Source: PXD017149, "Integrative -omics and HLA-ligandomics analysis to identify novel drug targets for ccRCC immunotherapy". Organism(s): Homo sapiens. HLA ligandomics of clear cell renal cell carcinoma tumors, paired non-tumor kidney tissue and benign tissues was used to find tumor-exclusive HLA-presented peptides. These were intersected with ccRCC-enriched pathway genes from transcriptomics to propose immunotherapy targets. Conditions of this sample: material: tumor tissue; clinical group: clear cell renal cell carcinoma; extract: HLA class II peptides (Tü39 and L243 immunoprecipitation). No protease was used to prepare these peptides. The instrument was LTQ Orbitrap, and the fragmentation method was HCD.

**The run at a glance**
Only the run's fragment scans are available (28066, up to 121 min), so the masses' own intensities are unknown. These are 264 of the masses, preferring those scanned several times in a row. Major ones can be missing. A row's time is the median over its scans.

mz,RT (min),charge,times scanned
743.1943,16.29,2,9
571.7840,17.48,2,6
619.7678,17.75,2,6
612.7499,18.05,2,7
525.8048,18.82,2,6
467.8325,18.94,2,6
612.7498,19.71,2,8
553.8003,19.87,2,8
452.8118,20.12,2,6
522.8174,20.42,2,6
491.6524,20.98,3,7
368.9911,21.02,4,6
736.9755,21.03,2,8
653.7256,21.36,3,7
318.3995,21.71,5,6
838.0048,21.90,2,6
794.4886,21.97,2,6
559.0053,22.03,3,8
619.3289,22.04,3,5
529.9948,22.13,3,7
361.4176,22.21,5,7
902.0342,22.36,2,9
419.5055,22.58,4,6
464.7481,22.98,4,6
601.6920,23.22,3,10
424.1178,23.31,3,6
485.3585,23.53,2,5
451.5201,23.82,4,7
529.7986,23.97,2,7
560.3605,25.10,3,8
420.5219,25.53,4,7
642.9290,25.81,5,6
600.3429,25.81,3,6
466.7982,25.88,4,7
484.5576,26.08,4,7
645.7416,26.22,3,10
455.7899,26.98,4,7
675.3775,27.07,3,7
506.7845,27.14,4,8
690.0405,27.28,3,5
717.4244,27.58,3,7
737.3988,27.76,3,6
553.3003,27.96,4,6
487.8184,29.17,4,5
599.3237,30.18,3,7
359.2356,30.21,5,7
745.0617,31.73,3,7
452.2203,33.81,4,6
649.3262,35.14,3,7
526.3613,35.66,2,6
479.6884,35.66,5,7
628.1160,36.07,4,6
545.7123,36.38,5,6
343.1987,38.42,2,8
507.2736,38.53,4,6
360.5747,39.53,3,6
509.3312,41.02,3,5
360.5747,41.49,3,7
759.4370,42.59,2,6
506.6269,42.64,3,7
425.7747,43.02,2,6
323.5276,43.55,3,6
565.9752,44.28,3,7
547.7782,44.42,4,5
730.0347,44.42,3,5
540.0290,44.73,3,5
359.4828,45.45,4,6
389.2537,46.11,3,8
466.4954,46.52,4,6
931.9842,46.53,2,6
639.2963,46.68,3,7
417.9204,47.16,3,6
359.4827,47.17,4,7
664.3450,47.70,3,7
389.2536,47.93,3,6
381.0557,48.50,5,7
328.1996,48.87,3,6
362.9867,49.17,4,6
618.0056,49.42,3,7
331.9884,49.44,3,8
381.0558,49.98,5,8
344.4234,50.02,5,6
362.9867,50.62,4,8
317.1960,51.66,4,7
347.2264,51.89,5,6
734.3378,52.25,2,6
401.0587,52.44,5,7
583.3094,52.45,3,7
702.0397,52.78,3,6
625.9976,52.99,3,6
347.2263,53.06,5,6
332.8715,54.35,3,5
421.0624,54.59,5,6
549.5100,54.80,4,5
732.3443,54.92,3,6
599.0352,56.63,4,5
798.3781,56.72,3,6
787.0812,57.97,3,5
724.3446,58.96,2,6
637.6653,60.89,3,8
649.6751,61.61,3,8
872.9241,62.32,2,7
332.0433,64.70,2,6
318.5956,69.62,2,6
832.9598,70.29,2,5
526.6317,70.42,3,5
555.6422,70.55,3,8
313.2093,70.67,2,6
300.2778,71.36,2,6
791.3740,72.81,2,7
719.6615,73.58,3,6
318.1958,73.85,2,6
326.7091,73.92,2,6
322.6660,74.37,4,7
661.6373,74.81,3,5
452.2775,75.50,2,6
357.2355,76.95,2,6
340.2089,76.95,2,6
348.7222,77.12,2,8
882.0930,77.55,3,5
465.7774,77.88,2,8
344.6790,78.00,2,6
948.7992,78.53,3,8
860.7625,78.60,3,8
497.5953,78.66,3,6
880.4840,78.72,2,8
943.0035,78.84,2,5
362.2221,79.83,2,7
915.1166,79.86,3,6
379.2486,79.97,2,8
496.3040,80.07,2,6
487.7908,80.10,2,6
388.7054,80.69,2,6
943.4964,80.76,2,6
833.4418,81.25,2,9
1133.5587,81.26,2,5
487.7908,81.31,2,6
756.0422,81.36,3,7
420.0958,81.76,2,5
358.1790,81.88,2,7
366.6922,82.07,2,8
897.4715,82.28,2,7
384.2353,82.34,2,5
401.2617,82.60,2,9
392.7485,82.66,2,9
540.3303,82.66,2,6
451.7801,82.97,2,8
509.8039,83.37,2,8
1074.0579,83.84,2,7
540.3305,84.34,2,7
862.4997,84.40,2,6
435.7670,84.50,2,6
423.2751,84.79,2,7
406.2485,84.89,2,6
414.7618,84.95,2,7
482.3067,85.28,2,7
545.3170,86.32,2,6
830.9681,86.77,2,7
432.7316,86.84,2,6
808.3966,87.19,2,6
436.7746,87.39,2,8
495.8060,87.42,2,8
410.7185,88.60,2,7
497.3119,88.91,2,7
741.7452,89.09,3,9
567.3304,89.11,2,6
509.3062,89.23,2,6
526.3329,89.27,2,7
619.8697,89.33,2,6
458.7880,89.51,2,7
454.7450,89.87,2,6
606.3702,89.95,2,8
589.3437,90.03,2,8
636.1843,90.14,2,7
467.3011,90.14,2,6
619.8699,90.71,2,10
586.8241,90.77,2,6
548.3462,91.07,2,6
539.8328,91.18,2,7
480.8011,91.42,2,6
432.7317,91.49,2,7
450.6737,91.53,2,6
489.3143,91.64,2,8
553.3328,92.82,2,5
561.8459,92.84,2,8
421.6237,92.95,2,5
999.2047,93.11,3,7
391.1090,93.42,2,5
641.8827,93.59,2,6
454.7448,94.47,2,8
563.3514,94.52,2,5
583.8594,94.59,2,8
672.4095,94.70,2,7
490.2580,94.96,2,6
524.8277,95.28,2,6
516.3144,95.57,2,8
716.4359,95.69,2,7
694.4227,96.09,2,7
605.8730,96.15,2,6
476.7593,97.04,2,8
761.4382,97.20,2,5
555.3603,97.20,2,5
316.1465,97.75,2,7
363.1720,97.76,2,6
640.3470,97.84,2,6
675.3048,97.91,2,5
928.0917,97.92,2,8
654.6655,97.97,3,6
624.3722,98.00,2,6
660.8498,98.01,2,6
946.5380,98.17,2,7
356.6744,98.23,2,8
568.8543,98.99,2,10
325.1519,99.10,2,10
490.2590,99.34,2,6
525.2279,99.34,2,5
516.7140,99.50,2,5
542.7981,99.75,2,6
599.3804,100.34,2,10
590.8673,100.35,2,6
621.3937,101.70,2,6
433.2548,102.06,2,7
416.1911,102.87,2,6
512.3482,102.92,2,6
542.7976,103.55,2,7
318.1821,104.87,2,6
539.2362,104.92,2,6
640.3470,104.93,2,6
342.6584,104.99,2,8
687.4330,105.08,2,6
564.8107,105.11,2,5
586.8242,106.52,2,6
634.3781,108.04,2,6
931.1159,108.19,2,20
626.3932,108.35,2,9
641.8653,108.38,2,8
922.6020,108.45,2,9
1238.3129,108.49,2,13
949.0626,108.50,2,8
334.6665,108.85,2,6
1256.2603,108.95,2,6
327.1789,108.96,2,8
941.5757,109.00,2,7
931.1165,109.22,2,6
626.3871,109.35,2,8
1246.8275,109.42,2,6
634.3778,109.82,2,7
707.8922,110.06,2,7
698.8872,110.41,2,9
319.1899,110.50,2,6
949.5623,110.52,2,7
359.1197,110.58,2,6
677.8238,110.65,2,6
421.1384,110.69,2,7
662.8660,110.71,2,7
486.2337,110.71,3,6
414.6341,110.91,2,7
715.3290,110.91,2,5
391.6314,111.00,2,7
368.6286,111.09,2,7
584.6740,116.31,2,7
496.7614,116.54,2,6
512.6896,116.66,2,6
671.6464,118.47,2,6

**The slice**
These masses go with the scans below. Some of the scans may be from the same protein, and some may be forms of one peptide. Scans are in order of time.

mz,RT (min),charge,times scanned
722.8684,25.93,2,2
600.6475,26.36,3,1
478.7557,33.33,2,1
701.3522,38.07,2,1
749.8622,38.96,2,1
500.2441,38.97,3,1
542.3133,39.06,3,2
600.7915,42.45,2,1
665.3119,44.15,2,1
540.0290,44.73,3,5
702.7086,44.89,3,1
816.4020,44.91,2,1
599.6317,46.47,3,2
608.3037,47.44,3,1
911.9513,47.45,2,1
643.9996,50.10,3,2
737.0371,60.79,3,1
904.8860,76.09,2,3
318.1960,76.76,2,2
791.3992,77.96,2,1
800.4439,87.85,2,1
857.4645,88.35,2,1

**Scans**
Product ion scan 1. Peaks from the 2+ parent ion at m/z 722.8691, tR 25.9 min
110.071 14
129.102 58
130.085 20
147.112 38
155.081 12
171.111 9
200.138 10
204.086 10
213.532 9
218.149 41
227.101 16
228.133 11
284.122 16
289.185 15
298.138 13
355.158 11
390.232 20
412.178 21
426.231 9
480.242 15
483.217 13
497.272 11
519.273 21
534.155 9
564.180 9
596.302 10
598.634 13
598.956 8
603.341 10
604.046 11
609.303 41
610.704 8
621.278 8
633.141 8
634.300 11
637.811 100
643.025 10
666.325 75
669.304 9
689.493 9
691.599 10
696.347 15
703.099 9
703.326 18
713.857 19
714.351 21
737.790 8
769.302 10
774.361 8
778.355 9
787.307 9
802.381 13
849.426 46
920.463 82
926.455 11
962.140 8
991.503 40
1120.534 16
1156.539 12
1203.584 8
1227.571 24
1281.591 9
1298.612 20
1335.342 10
Possible sequences: {"LGGPEAAKSDETAAK": "99%"}
What each peak is: 129.10 y1-H2O, 130.09 y1-NH3, 147.11 y1, 155.08 internal GP, 171.11 b2, 200.14 a3, 218.15 y2, 227.10 internal PE, 228.13 b3, 284.12 internal GPE, 289.19 y3, 298.14 internal PEA, 355.16 internal GPEA, 390.23 y4, 497.27 internal PEAAK, 519.27 y5, 596.30 b7, 609.30 y12++, 634.30 y6, 637.81 y13++, 666.33 y14++, 703.33 y7-H2O, 713.86 prec-H2O++, 714.35 prec-NH3++, 849.43 y8, 920.46 y9, 926.46 b10, 991.50 y10, 1120.53 y11, 1156.54 b12, 1227.57 b13, 1281.59 b14-NH3, 1298.61 b14

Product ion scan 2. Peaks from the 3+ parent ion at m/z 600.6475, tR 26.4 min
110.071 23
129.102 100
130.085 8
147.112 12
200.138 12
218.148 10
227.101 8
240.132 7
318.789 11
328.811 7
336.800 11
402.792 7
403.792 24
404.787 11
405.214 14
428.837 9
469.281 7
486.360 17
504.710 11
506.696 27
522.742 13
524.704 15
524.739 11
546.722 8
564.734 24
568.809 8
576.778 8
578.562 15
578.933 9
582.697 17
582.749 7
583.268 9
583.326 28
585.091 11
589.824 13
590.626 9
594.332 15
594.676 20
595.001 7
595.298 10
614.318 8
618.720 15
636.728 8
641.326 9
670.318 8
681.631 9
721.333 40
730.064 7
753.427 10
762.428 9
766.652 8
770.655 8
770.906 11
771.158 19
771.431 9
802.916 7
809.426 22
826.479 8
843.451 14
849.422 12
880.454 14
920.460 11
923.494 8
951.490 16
Compared with scan 1, the neutral mass is about 355.20 Da heavier. Shared peaks include scan 1's y1, y2, y8 and y9. Shifted by that mass: scan 1's b3 to 583.33 (b6 here), b7 to 951.49 (b10 here).
Possible sequences: {"RAQLGGPEAAKSDETAAK": "99%"}
What each peak is: 129.10 y1-H2O, 130.09 y1-NH3, 147.11 y1, 200.14 y2-H2O, 218.15 y2, 405.21 b8++, 469.28 b4, 583.33 b6, 641.33 b13++, 721.33 y7, 809.43 b8, 849.42 y8, 880.45 b9, 920.46 y9, 923.49 a10, 951.49 b10

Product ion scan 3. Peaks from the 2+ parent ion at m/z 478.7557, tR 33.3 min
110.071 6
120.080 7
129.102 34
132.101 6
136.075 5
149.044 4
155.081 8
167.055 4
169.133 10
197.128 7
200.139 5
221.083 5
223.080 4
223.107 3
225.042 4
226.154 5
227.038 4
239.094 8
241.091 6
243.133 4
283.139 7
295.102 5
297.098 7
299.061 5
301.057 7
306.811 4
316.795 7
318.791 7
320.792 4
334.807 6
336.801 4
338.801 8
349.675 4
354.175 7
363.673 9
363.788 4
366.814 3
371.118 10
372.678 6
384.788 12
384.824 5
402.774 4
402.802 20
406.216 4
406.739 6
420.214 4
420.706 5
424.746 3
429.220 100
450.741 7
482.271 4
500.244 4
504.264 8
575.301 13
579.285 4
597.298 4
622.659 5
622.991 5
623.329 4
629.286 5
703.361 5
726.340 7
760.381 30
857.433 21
Possible sequences: {"VPGQAKDEL": "99%"}
What each peak is: 132.10 y1, 155.08 internal PG, 169.13 a2, 197.13 b2, 200.14 internal AK, 226.15 a3, 243.13 y2-H2O, 283.14 internal PGQ, 354.18 internal PGQA, 420.21 y8-H2O++, 420.71 y8-NH3++, 429.22 y8++, 482.27 internal PGQAK, 504.26 y4, 575.30 y5, 597.30 internal PGQAKD, 703.36 y6, 760.38 y7, 857.43 y8

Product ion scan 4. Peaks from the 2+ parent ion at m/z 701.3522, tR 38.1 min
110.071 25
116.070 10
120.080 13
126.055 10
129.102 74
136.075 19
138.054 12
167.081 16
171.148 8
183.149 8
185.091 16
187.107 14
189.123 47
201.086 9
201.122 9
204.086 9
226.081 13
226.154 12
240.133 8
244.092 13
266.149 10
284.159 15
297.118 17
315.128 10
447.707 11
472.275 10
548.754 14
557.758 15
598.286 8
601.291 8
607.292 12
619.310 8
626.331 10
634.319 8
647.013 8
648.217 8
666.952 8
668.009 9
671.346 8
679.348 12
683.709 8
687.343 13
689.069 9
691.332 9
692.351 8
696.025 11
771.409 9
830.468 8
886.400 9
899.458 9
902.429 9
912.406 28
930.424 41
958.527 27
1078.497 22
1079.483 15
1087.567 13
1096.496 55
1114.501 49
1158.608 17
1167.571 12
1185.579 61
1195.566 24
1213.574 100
Possible sequences: {"ENAEGARTTPSVVA": "99%"}
What each peak is: 167.08 internal PS-H2O, 185.09 internal PS, 187.11 internal SV, 189.12 y2, 201.09 internal AE, 226.08 b2-H2O, 244.09 b2, 266.15 internal PSV-H2O, 284.16 internal PSV, 297.12 b3-H2O, 315.13 b3, 472.28 y5, 548.75 b11-H2O++, 557.76 b11++, 598.29 b12-H2O++, 607.29 b12++, 830.47 y8, 902.43 a9, 912.41 b9-H2O, 930.42 b9, 958.53 y10, 1087.57 y11, 1096.50 b11-H2O, 1114.50 b11, 1158.61 y12, 1185.58 a12, 1195.57 b12-H2O, 1213.57 b12

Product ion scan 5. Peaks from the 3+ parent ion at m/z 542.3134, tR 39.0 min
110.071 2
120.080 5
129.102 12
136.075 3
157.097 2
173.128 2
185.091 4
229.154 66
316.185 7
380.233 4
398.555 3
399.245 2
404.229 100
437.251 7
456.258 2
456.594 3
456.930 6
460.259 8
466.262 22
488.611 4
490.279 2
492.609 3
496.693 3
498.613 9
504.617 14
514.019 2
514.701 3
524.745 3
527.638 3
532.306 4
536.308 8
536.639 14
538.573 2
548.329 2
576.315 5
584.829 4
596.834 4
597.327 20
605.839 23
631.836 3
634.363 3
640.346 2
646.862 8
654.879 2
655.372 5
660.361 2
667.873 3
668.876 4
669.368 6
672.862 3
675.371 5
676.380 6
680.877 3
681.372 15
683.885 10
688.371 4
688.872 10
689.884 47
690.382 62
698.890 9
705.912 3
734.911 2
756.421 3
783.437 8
Possible sequences: {"RAGTVRRQAVDVSPL": "90%"}
What each peak is: 157.10 internal SP-CO, 185.09 internal SP, 229.15 y2, 316.19 y3, 399.25 b7++, 490.28 b9-NH3++, 536.31 prec-H2O+++, 536.64 prec-NH3+++, 548.33 b10++, 596.83 b11-H2O++, 597.33 b11-NH3++, 605.84 b11++, 646.86 b12-NH3++, 655.37 b12++, 689.88 b13-H2O++, 690.38 b13-NH3++, 698.89 b13++, 734.91 y14++

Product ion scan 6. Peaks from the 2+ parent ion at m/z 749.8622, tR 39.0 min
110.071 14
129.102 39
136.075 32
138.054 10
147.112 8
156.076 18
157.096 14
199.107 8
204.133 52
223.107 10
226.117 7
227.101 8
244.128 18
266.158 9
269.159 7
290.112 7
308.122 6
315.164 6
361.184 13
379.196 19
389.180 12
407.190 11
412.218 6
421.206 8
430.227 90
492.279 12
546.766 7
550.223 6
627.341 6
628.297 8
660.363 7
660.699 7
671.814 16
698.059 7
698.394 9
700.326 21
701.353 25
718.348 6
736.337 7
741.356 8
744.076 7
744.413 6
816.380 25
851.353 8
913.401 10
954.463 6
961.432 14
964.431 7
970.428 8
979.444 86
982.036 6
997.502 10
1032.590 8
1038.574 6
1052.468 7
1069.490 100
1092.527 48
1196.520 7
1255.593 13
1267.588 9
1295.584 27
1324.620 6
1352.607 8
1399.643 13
Possible sequences: {"VGSYIYDRDPEGK": "99%"}
What each peak is: 129.10 a2, 136.08 imm(Y), 147.11 y1, 157.10 b2, 199.11 internal PE-CO, 204.13 y2, 226.12 b3-H2O, 227.10 internal PE, 244.13 b3, 290.11 internal GSY-H2O, 308.12 internal GSY, 315.16 y3-H2O, 379.20 a4, 389.18 b4-H2O, 407.19 b4, 412.22 y4-H2O, 421.21 internal GSYI, 430.23 y4, 546.77 y9++, 550.22 internal YDRD, 628.30 y10++, 671.81 y11++, 700.33 y12++, 701.35 y6, 816.38 y7, 954.46 b8, 961.43 y8-H2O, 979.44 y8, 1052.47 b9-NH3, 1069.49 b9, 1092.53 y9, 1255.59 y10, 1267.59 a11, 1295.58 b11, 1324.62 y11-H2O, 1352.61 b12, 1399.64 y12

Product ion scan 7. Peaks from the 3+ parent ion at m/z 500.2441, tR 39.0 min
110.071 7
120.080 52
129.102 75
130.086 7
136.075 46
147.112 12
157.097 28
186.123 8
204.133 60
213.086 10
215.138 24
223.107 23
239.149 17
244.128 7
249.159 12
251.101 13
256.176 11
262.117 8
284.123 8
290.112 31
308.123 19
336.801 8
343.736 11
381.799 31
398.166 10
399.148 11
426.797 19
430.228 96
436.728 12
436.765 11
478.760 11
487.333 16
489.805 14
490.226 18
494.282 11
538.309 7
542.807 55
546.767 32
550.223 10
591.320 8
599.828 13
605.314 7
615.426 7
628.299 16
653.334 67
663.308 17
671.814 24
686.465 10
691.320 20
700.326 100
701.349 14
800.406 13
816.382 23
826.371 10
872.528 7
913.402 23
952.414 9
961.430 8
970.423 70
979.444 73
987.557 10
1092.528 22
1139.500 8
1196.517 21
Same neutral mass as scan 6, at another charge and at about the same time. Shared peaks include scan 6's y6, y7, y8, y9, y9++, y10++, y11++ and y12++.
Possible sequences: {"VGSYIYDRDPEGK": "99%"}
What each peak is: 129.10 a2, 130.09 y1-NH3, 136.08 imm(Y), 147.11 y1, 157.10 b2, 186.12 y2-H2O, 204.13 y2, 213.09 internal DP, 223.11 internal SY-CO, 244.13 b3, 251.10 internal SY, 284.12 internal PEG, 290.11 internal GSY-H2O, 308.12 internal GSY, 399.15 internal DPEG, 430.23 y4, 490.23 y8++, 546.77 y9++, 550.22 internal YDRD, 628.30 y10++, 663.31 y11-NH3++, 671.81 y11++, 691.32 y12-H2O++, 700.33 y12++, 701.35 y6, 816.38 y7, 961.43 y8-H2O, 979.44 y8, 1092.53 y9

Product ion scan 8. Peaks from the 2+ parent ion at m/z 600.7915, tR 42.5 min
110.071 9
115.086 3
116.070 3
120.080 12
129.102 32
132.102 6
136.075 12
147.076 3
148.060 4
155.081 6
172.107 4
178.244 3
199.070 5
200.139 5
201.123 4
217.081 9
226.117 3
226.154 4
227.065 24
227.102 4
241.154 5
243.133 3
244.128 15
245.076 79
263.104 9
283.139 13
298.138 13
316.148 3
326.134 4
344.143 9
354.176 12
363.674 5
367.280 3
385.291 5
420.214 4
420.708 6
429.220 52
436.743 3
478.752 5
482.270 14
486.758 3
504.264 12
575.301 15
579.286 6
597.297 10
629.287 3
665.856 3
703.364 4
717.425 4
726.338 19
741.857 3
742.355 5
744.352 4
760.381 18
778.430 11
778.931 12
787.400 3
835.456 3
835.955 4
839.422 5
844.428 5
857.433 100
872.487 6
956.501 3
Relative to scan 3, the neutral mass is about 244.07 Da heavier. Shared peaks include that scan's y1, y4, y5, y6, y7, y8 and y8++.
Possible sequences: {"EDVPGQAKDEL": "99%"}
What each peak is: 132.10 y1, 155.08 internal PG, 200.14 internal AK, 217.08 a2, 227.07 b2-H2O, 243.13 y2-H2O, 244.13 internal KD, 245.08 b2, 283.14 internal PGQ, 316.15 a3, 326.13 b3-H2O, 344.14 b3, 354.18 internal PGQA, 420.21 y8-H2O++, 420.71 y8-NH3++, 429.22 y8++, 478.75 y9++, 482.27 internal PGQAK, 504.26 y4, 575.30 y5, 597.30 internal PGQAKD, 703.36 y6, 760.38 y7, 839.42 y8-H2O, 857.43 y8, 956.50 y9

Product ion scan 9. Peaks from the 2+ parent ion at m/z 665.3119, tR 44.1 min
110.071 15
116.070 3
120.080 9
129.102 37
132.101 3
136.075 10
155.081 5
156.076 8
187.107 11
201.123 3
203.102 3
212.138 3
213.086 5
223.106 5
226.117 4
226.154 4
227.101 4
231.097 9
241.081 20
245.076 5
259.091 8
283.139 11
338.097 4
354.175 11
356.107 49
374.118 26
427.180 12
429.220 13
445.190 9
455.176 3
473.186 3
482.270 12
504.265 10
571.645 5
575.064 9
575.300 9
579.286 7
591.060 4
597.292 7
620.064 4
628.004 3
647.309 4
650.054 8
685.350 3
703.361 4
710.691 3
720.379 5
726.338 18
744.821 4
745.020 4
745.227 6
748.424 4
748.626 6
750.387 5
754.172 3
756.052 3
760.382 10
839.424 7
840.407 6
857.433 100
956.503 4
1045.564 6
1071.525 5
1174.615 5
Relative to scan 8, this peptide measures about 129.04 Da heavier. Recurring here: that scan's y1, y4, y5, y6, y7, y8, y8++ and y9. Shifted by that mass: that scan's b2 to 374.12 (b3 here), b3 to 473.19 (b4 here).
Possible sequences: {"EEDVPGQAKDEL": "99%"}
What each peak is: 132.10 y1, 155.08 internal PG, 231.10 a2, 241.08 b2-H2O, 245.08 internal ED, 259.09 b2, 283.14 internal PGQ, 354.18 internal PGQA, 356.11 b3-H2O, 374.12 b3, 429.22 y8++, 445.19 a4, 455.18 b4-H2O, 473.19 b4, 482.27 internal PGQAK, 504.27 y4, 575.30 y5, 685.35 y6-H2O, 703.36 y6, 760.38 y7, 839.42 y8-H2O, 840.41 y8-NH3, 857.43 y8, 956.50 y9, 1071.53 y10

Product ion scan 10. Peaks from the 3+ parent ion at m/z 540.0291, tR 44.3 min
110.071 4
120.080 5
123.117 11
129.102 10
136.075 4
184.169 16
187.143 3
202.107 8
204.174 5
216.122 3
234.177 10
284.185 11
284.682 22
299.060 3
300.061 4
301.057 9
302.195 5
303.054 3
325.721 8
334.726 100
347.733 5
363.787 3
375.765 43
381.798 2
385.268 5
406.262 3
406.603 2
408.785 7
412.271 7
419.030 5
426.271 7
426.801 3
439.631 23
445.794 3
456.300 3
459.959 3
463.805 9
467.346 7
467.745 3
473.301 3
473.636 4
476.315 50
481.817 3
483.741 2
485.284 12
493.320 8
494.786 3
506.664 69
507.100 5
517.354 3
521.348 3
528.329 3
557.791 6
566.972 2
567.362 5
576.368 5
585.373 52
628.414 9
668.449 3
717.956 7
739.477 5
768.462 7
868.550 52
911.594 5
Possible sequences: unidentified

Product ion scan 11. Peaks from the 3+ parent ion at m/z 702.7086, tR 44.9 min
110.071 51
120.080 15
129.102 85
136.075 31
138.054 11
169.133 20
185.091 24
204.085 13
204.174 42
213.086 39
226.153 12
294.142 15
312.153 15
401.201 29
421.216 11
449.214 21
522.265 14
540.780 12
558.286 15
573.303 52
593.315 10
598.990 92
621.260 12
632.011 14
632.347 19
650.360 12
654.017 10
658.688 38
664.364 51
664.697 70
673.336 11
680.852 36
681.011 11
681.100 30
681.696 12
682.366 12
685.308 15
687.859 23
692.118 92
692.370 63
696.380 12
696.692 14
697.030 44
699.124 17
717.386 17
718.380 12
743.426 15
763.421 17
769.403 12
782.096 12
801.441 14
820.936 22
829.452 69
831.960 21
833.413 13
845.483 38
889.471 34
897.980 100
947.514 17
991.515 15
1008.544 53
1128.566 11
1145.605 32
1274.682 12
Possible sequences: {"DPVHGDVIKHYKIRSLDN": "99%"}
What each peak is: 110.07 imm(H), 136.08 imm(Y), 185.09 a2, 213.09 b2, 294.14 b3-H2O, 312.15 b3, 421.22 a4, 449.21 b4, 540.78 b10-H2O++, 573.30 y9++, 598.99 y15+++, 621.26 b6, 632.01 y16+++, 632.35 y16+++ iso1, 664.36 y17+++, 664.70 y17+++ iso1, 697.03 prec-NH3+++, 717.39 y6, 743.43 y12++, 820.94 y14-NH3++, 829.45 y14++, 833.41 b8, 845.48 y7, 889.47 y15-NH3++, 897.98 y15++, 947.51 y16++, 991.52 y8-NH3, 1008.54 y8, 1128.57 y9-NH3, 1145.61 y9

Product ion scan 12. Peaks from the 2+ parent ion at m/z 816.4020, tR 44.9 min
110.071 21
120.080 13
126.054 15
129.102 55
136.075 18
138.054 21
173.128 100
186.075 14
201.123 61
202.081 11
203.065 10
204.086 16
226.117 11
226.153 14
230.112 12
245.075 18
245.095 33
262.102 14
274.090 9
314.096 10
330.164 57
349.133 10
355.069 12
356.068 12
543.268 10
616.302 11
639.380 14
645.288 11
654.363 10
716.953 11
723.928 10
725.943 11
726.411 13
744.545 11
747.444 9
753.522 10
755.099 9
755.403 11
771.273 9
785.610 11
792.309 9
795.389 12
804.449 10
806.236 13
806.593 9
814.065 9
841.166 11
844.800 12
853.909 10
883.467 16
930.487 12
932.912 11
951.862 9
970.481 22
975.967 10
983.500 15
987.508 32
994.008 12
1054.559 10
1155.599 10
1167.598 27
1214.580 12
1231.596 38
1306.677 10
Possible sequences: {"TVEAPM[+15.9949]PKLATQSNE": "99%"}
What each peak is: 173.13 a2, 201.12 b2, 245.08 y2-NH3, 262.10 y2, 330.16 b3, 349.13 y3, 616.30 y11++, 639.38 internal PKLATQ, 645.29 b6, 654.36 internal PM[+15.9949]PKLA, 970.48 y9-NH3, 987.51 y9, 1054.56 b10, 1155.60 b11, 1167.60 y11-CH4SO, 1214.58 y11-NH3, 1231.60 y11

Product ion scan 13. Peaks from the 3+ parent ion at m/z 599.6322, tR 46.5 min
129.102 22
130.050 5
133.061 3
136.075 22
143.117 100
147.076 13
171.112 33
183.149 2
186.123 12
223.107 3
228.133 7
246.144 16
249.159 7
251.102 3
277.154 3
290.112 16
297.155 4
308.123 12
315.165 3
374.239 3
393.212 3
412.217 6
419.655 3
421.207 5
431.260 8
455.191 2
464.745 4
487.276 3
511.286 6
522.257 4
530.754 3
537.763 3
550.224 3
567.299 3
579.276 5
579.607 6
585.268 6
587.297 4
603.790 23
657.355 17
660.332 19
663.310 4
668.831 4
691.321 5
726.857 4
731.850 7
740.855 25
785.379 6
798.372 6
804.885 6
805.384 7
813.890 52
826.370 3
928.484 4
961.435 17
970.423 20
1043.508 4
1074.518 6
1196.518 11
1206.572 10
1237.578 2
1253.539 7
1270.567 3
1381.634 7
Possible sequences: {"AVGSYIYDRDPEGKVQ": "99%"}
What each peak is: 130.05 y1-NH3, 136.08 imm(Y), 143.12 a2, 147.08 y1, 171.11 b2, 186.12 internal GK, 223.11 internal SY-CO, 228.13 b3, 246.14 y2, 249.16 internal YI-CO, 251.10 internal SY, 277.15 internal YI, 290.11 internal GSY-H2O, 297.16 b4-H2O, 308.12 internal GSY, 315.17 b4, 374.24 y3, 412.22 internal PEGK, 421.21 internal GSYI, 431.26 y4, 464.75 y8++, 511.29 internal PEGKV, 522.26 y9++, 550.22 internal YDRD, 603.79 y10++, 657.36 y6, 660.33 y11++, 785.38 y13++, 804.89 y14-H2O++, 805.38 y14-H2O++ iso1, 813.89 y14++, 928.48 y8, 1043.51 y9, 1206.57 y10, 1237.58 b11

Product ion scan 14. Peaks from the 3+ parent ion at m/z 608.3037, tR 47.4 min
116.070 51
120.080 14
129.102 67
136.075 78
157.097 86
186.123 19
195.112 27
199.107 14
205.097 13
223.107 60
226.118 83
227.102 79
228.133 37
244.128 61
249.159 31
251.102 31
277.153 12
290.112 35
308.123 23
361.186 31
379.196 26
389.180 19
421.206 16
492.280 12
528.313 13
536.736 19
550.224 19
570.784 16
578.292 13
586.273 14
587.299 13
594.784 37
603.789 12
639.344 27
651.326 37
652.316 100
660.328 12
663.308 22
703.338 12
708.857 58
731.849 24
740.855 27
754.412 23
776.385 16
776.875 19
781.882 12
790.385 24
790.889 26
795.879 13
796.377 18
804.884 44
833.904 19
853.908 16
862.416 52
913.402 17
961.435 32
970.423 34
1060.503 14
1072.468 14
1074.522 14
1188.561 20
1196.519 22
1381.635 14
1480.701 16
Compared with scan 7, the neutral mass is about 324.18 Da heavier. Shared peaks include scan 7's b2 and b3. Shifted by that mass, divided by the ion's charge: scan 7's y2 to 528.31 (y5 here), y4 to 754.41 (y7 here), y8++ to 652.32 (y11++ here), y9++ to 708.86 (y12++ here), y11++ to 833.90 (y14++ here).
Possible sequences: {"VGSYIYDRDPEGKVQP": "99%"}
What each peak is: 116.07 y1, 129.10 a2, 136.08 imm(Y), 157.10 b2, 186.12 internal GK, 223.11 internal SY-CO, 226.12 b3-H2O, 227.10 y2-NH3, 228.13 internal VQ, 244.13 b3, 249.16 internal YI-CO, 251.10 internal SY, 277.15 internal YI, 290.11 internal GSY-H2O, 308.12 internal GSY, 389.18 b4-H2O, 421.21 internal GSYI, 528.31 y5, 550.22 internal YDRD, 570.78 y10++, 639.34 y6-H2O, 652.32 y11++, 708.86 y12++, 731.85 b13-H2O++, 740.86 b13++, 754.41 y7, 781.88 b14-NH3++, 790.39 b14++, 790.89 b14++ iso1, 833.90 y14++, 853.91 y15-NH3++, 862.42 y15++, 1480.70 b13

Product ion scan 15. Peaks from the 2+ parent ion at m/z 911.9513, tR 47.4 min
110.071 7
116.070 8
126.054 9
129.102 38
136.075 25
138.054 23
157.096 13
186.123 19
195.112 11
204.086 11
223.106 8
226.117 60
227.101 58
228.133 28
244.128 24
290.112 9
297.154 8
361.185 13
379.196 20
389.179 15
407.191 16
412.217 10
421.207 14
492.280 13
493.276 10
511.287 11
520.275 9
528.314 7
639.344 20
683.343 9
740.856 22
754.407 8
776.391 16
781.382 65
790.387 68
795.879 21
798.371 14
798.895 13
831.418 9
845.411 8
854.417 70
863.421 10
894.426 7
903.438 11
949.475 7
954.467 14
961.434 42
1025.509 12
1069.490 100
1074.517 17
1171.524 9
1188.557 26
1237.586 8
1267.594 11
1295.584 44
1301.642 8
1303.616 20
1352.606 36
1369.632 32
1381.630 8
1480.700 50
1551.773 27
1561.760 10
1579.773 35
The same neutral mass as scan 14, in a different charge state and at about the same time. Shared peaks include scan 14's b2, b3, b13, b13++, b14++, y1, y5 and y7.
Possible sequences: {"VGSYIYDRDPEGKVQP": "99%"}
What each peak is: 116.07 y1, 129.10 a2, 136.08 imm(Y), 157.10 b2, 186.12 internal GK, 226.12 b3-H2O, 227.10 y2-NH3, 228.13 internal VQ, 244.13 b3, 379.20 a4, 389.18 b4-H2O, 407.19 b4, 412.22 internal PEGK, 421.21 internal GSYI, 492.28 a5, 511.29 y5-NH3, 520.28 b5, 528.31 y5, 639.34 y6-H2O, 683.34 b6, 740.86 b13++, 754.41 y7, 781.38 b14-H2O++, 790.39 b14++, 798.37 b7, 845.41 b15-H2O++, 854.42 b15++, 903.44 prec-NH3++, 954.47 b8, 1069.49 b9, 1267.59 a11, 1295.58 b11, 1303.62 y11, 1352.61 b12, 1480.70 b13, 1551.77 a14, 1561.76 b14-H2O, 1579.77 b14

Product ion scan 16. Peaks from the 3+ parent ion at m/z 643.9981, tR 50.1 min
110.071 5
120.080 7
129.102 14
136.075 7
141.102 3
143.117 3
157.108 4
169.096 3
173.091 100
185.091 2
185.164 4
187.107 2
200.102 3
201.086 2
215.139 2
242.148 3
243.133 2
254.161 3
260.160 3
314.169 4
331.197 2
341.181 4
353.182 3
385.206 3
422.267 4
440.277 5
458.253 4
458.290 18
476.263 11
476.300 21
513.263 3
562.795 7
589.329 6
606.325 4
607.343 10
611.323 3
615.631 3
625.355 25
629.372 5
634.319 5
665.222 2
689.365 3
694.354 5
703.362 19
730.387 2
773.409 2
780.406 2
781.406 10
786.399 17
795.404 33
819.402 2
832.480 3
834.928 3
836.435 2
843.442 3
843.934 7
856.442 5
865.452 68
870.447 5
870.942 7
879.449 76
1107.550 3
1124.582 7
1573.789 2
Possible sequences: {"RPPLPRDYEPPSPSPAPG": "90%"}
What each peak is: 136.08 imm(Y), 141.10 internal PA-CO, 169.10 internal PA, 173.09 y2, 185.09 internal PS, 254.16 b2, 341.18 y4, 353.18 internal PSPA, 562.80 b9++, 611.32 b10++, 694.35 b12-H2O++, 703.36 b12++, 786.40 b14-H2O++, 795.40 b14++, 832.48 b7, 834.93 b15-H2O++, 843.93 b15++, 870.45 b16-H2O++, 870.94 b16-NH3++, 879.45 b16++, 1107.55 b9-NH3, 1124.58 b9

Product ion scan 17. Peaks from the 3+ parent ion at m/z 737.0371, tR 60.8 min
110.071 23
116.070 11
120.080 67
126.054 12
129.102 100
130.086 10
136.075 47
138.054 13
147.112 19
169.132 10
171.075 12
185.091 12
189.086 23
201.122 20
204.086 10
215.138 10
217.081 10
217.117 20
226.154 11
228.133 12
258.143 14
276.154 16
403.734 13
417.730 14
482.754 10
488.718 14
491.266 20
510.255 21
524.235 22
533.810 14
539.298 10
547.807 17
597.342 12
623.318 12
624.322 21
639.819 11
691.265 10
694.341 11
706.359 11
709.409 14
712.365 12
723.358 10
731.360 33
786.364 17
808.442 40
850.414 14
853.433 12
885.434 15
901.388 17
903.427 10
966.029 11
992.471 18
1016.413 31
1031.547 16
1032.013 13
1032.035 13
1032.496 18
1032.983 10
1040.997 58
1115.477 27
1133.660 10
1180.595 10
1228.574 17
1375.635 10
Possible sequences: {"KPSERHVFIVDDFESFEK": "99%"}
What each peak is: 110.07 imm(H), 120.08 imm(F), 129.10 y1-H2O, 130.09 y1-NH3, 147.11 y1, 185.09 internal PS, 189.09 internal SE-CO, 217.08 internal SE, 226.15 b2, 258.14 y2-H2O, 276.15 y2, 417.73 b7++, 482.75 b8-NH3++, 491.27 b8++, 510.26 y4, 539.30 b9-NH3++, 547.81 b9++, 597.34 b10++, 706.36 internal PSERHV, 712.37 b12++, 731.36 prec-NH3+++, 786.36 y6, 850.41 b14++, 901.39 y7, 992.47 y16++, 1016.41 y8, 1041.00 y17++, 1115.48 y9, 1228.57 y10, 1375.64 y11

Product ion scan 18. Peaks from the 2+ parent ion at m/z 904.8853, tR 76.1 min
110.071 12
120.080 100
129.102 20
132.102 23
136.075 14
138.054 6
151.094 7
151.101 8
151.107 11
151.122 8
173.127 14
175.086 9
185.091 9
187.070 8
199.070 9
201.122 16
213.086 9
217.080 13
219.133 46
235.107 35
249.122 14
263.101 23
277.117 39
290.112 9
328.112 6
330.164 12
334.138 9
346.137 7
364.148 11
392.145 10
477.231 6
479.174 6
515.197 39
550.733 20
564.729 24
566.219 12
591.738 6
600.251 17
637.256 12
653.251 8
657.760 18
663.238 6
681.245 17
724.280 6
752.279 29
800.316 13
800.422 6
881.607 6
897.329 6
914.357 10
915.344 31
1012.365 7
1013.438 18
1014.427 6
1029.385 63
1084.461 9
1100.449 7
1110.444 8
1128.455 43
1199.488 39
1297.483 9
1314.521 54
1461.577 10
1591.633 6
Possible sequences: {"DPDDTHAYNVADFESL": "99%"}
What each peak is: 110.07 imm(H), 120.08 imm(F), 132.10 y1, 136.08 imm(Y), 185.09 a2, 187.07 internal AD, 199.07 internal DT-H2O, 201.12 y2-H2O, 213.09 b2, 217.08 internal DT, 219.13 y2, 235.11 internal AY, 249.12 internal FE-CO, 263.10 internal DF, 277.12 internal FE, 328.11 b3, 330.16 y3-H2O, 334.14 internal ADF, 346.14 internal FES-H2O, 364.15 internal FES, 392.15 internal DFE, 477.23 y4-H2O, 479.17 internal DFES, 515.20 b9++, 564.73 b10++, 566.22 internal PDDTH, 591.74 b11-NH3++, 600.25 b11++, 637.26 internal PDDTHA, 653.25 a6, 657.76 b12++, 663.24 b6-H2O, 681.25 b6, 752.28 b7, 897.33 b8-H2O, 915.34 b8, 1012.37 b9-NH3, 1029.39 b9, 1110.44 b10-H2O, 1128.46 b10, 1199.49 b11, 1297.48 b12-NH3, 1314.52 b12, 1461.58 b13

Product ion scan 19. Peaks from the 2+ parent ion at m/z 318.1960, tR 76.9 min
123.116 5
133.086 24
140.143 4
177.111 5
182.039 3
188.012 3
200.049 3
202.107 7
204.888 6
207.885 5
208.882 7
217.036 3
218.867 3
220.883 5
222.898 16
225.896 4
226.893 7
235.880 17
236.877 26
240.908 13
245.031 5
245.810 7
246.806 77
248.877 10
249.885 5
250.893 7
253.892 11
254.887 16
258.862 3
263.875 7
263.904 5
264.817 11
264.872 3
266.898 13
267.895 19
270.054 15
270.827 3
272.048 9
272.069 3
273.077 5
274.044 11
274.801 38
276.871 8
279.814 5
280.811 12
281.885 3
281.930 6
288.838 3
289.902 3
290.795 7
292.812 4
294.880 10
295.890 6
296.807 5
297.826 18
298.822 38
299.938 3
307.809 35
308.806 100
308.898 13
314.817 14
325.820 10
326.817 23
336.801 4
Possible sequences: no reliable match

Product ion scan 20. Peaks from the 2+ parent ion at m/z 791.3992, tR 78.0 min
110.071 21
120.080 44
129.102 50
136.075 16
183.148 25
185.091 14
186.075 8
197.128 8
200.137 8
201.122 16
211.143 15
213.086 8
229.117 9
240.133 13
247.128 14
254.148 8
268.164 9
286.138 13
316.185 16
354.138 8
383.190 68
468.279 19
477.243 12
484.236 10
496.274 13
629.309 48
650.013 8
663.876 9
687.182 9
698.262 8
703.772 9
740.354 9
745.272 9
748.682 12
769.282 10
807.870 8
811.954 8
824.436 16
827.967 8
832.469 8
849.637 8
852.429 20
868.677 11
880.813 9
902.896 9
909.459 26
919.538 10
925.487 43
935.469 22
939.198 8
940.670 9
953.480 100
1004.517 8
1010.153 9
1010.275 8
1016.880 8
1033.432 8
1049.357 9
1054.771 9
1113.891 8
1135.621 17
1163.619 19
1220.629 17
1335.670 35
Possible sequences: {"FGRFGSSLTPLGDLD": "90%"}
What each peak is: 120.08 imm(F), 229.12 y2-H2O, 247.13 y2, 268.16 internal PLG, 286.14 internal LGD, 383.19 internal PLGD, 477.24 b9++, 496.27 internal PLGDL, 629.31 y6, 824.44 a8, 852.43 b8, 925.49 a9, 935.47 b9-H2O, 953.48 b9, 1135.62 a11, 1163.62 b11, 1220.63 b12, 1335.67 b13

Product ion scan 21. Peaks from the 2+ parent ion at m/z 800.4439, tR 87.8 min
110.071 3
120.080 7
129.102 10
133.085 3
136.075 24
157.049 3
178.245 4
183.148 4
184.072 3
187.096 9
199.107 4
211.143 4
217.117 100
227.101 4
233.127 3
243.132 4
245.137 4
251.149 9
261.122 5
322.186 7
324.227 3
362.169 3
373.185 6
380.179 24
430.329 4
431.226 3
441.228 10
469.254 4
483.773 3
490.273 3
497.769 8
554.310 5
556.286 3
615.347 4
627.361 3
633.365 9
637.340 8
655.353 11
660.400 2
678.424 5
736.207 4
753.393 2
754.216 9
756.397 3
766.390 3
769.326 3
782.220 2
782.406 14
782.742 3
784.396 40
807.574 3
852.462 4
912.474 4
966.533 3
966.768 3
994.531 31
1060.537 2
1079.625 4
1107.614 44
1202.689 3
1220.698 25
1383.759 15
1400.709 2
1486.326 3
Possible sequences: {"LHAFSVEPLLIYPT": "99%"}
What each peak is: 110.07 imm(H), 120.08 imm(F), 136.08 imm(Y), 183.15 internal PL-CO, 199.11 y2-H2O, 211.14 internal PL, 217.12 y2, 227.10 internal EP, 233.13 internal YP-CO, 251.15 b2, 261.12 internal YP, 322.19 b3, 324.23 internal PLL, 362.17 y3-H2O, 380.18 y3, 441.23 b8++, 469.25 b4, 497.77 b9++, 554.31 b10++, 556.29 b5, 627.36 a6, 637.34 b6-H2O, 655.35 b6, 756.40 a7, 766.39 b7-H2O, 784.40 b7, 966.53 a9, 994.53 b9, 1079.63 a10, 1107.61 b10, 1202.69 b11-H2O, 1220.70 b11, 1383.76 b12

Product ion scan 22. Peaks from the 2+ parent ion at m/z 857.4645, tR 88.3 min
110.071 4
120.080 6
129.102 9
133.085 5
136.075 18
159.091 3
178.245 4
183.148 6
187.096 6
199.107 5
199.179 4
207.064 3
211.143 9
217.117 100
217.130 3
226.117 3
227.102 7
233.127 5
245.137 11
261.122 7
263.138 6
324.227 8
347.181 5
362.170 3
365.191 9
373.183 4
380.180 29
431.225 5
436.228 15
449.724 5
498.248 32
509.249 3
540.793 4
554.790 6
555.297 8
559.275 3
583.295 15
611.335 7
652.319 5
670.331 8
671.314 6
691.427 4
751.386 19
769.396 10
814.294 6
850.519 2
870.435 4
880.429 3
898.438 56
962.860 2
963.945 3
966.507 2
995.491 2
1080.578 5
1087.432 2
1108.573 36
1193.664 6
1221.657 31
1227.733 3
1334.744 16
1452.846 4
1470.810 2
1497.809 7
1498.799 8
Against scan 21, this peptide measures about 114.04 Da heavier. Recurring here: that scan's y2 and y3. Shifted by that mass: scan 21's b2 to 365.19 (b3 here), b3 to 436.23 (b4 here), b4 to 583.30 (b5 here), b5 to 670.33 (b6 here), b6 to 769.40 (b7 here).
Possible sequences: {"NLHAFSVEPLLIYPT": "99%"}
What each peak is: 110.07 imm(H), 120.08 imm(F), 136.08 imm(Y), 183.15 internal PL-CO, 199.11 y2-H2O, 211.14 internal PL, 217.12 y2, 227.10 internal EP, 233.13 internal YP-CO, 261.12 internal YP, 324.23 internal PLL, 347.18 b3-H2O, 362.17 y3-H2O, 365.19 b3, 380.18 y3, 436.23 b4, 449.72 b8++, 498.25 b9++, 554.79 b10++, 555.30 b10++ iso1, 583.30 b5, 611.34 b11++, 652.32 b6-H2O, 670.33 b6, 751.39 b7-H2O, 769.40 b7, 880.43 b8-H2O, 898.44 b8, 995.49 b9, 1080.58 a10, 1108.57 b10, 1193.66 a11, 1221.66 b11, 1334.74 b12, 1497.81 b13

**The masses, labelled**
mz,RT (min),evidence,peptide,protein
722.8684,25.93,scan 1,LGGPEAAKSDETAAK,HSPB1
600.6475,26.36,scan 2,RAQLGGPEAAKSDETAAK,HSPB1
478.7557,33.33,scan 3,VPGQAKDEL,CALR
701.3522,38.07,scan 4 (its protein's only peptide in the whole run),ENAEGARTTPSVVA,HSPA9 (rests on one peptide)
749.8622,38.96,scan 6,VGSYIYDRDPEGK,CRIP2
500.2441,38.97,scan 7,VGSYIYDRDPEGK,CRIP2
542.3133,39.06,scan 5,RAGTVRRQAVDVSPL,RPS5
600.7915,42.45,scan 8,EDVPGQAKDEL,CALR
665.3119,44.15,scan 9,EEDVPGQAKDEL,CALR
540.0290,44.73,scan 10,no label,-
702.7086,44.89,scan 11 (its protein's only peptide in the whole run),DPVHGDVIKHYKIRSLDN,LYN (rests on one peptide)
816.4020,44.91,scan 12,TVEAPM[+15.9949]PKLATQSNE,HSPB1
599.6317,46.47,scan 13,AVGSYIYDRDPEGKVQ,CRIP2
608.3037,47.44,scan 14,VGSYIYDRDPEGKVQP,CRIP2
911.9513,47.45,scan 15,VGSYIYDRDPEGKVQP,CRIP2
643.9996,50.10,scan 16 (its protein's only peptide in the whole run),RPPLPRDYEPPSPSPAPG,AFDN (rests on one peptide)
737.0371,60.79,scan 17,KPSERHVFIVDDFESFEK,COL12A1
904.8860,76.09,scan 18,DPDDTHAYNVADFESL,COL12A1
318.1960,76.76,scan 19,no label,-
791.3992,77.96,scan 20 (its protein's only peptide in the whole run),FGRFGSSLTPLGDLD,ITGA5 (rests on one peptide)
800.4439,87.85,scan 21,LHAFSVEPLLIYPT,COLGALT1
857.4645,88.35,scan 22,NLHAFSVEPLLIYPT,COLGALT1

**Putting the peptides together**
- Scans 1, 2 and 12: 3 peptides of Heat shock protein beta-1 (HSPB1, P04792). These scans cover residues 164-178 and 188-205 of its 205 residues.
- Scans 3, 8 and 9: 3 peptides of Calreticulin (CALR, P27797). These scans cover residues 406-417 of its 417 residues.
- Scans 6, 7, 13, 14 and 15: 3 peptides of Cysteine-rich protein 2 (CRIP2, P52943). These scans cover residues 192-208 of its 208 residues.
- Scans 17 and 18: 2 peptides of Collagen alpha-1(XII) chain (COL12A1, Q99715). These scans cover residues 1349-1364 and 2474-2491 of its 3063 residues.
- Scans 21 and 22: 2 peptides of Procollagen galactosyltransferase 1 (COLGALT1, Q8NBJ5). These scans cover residues 545-559 of its 622 residues.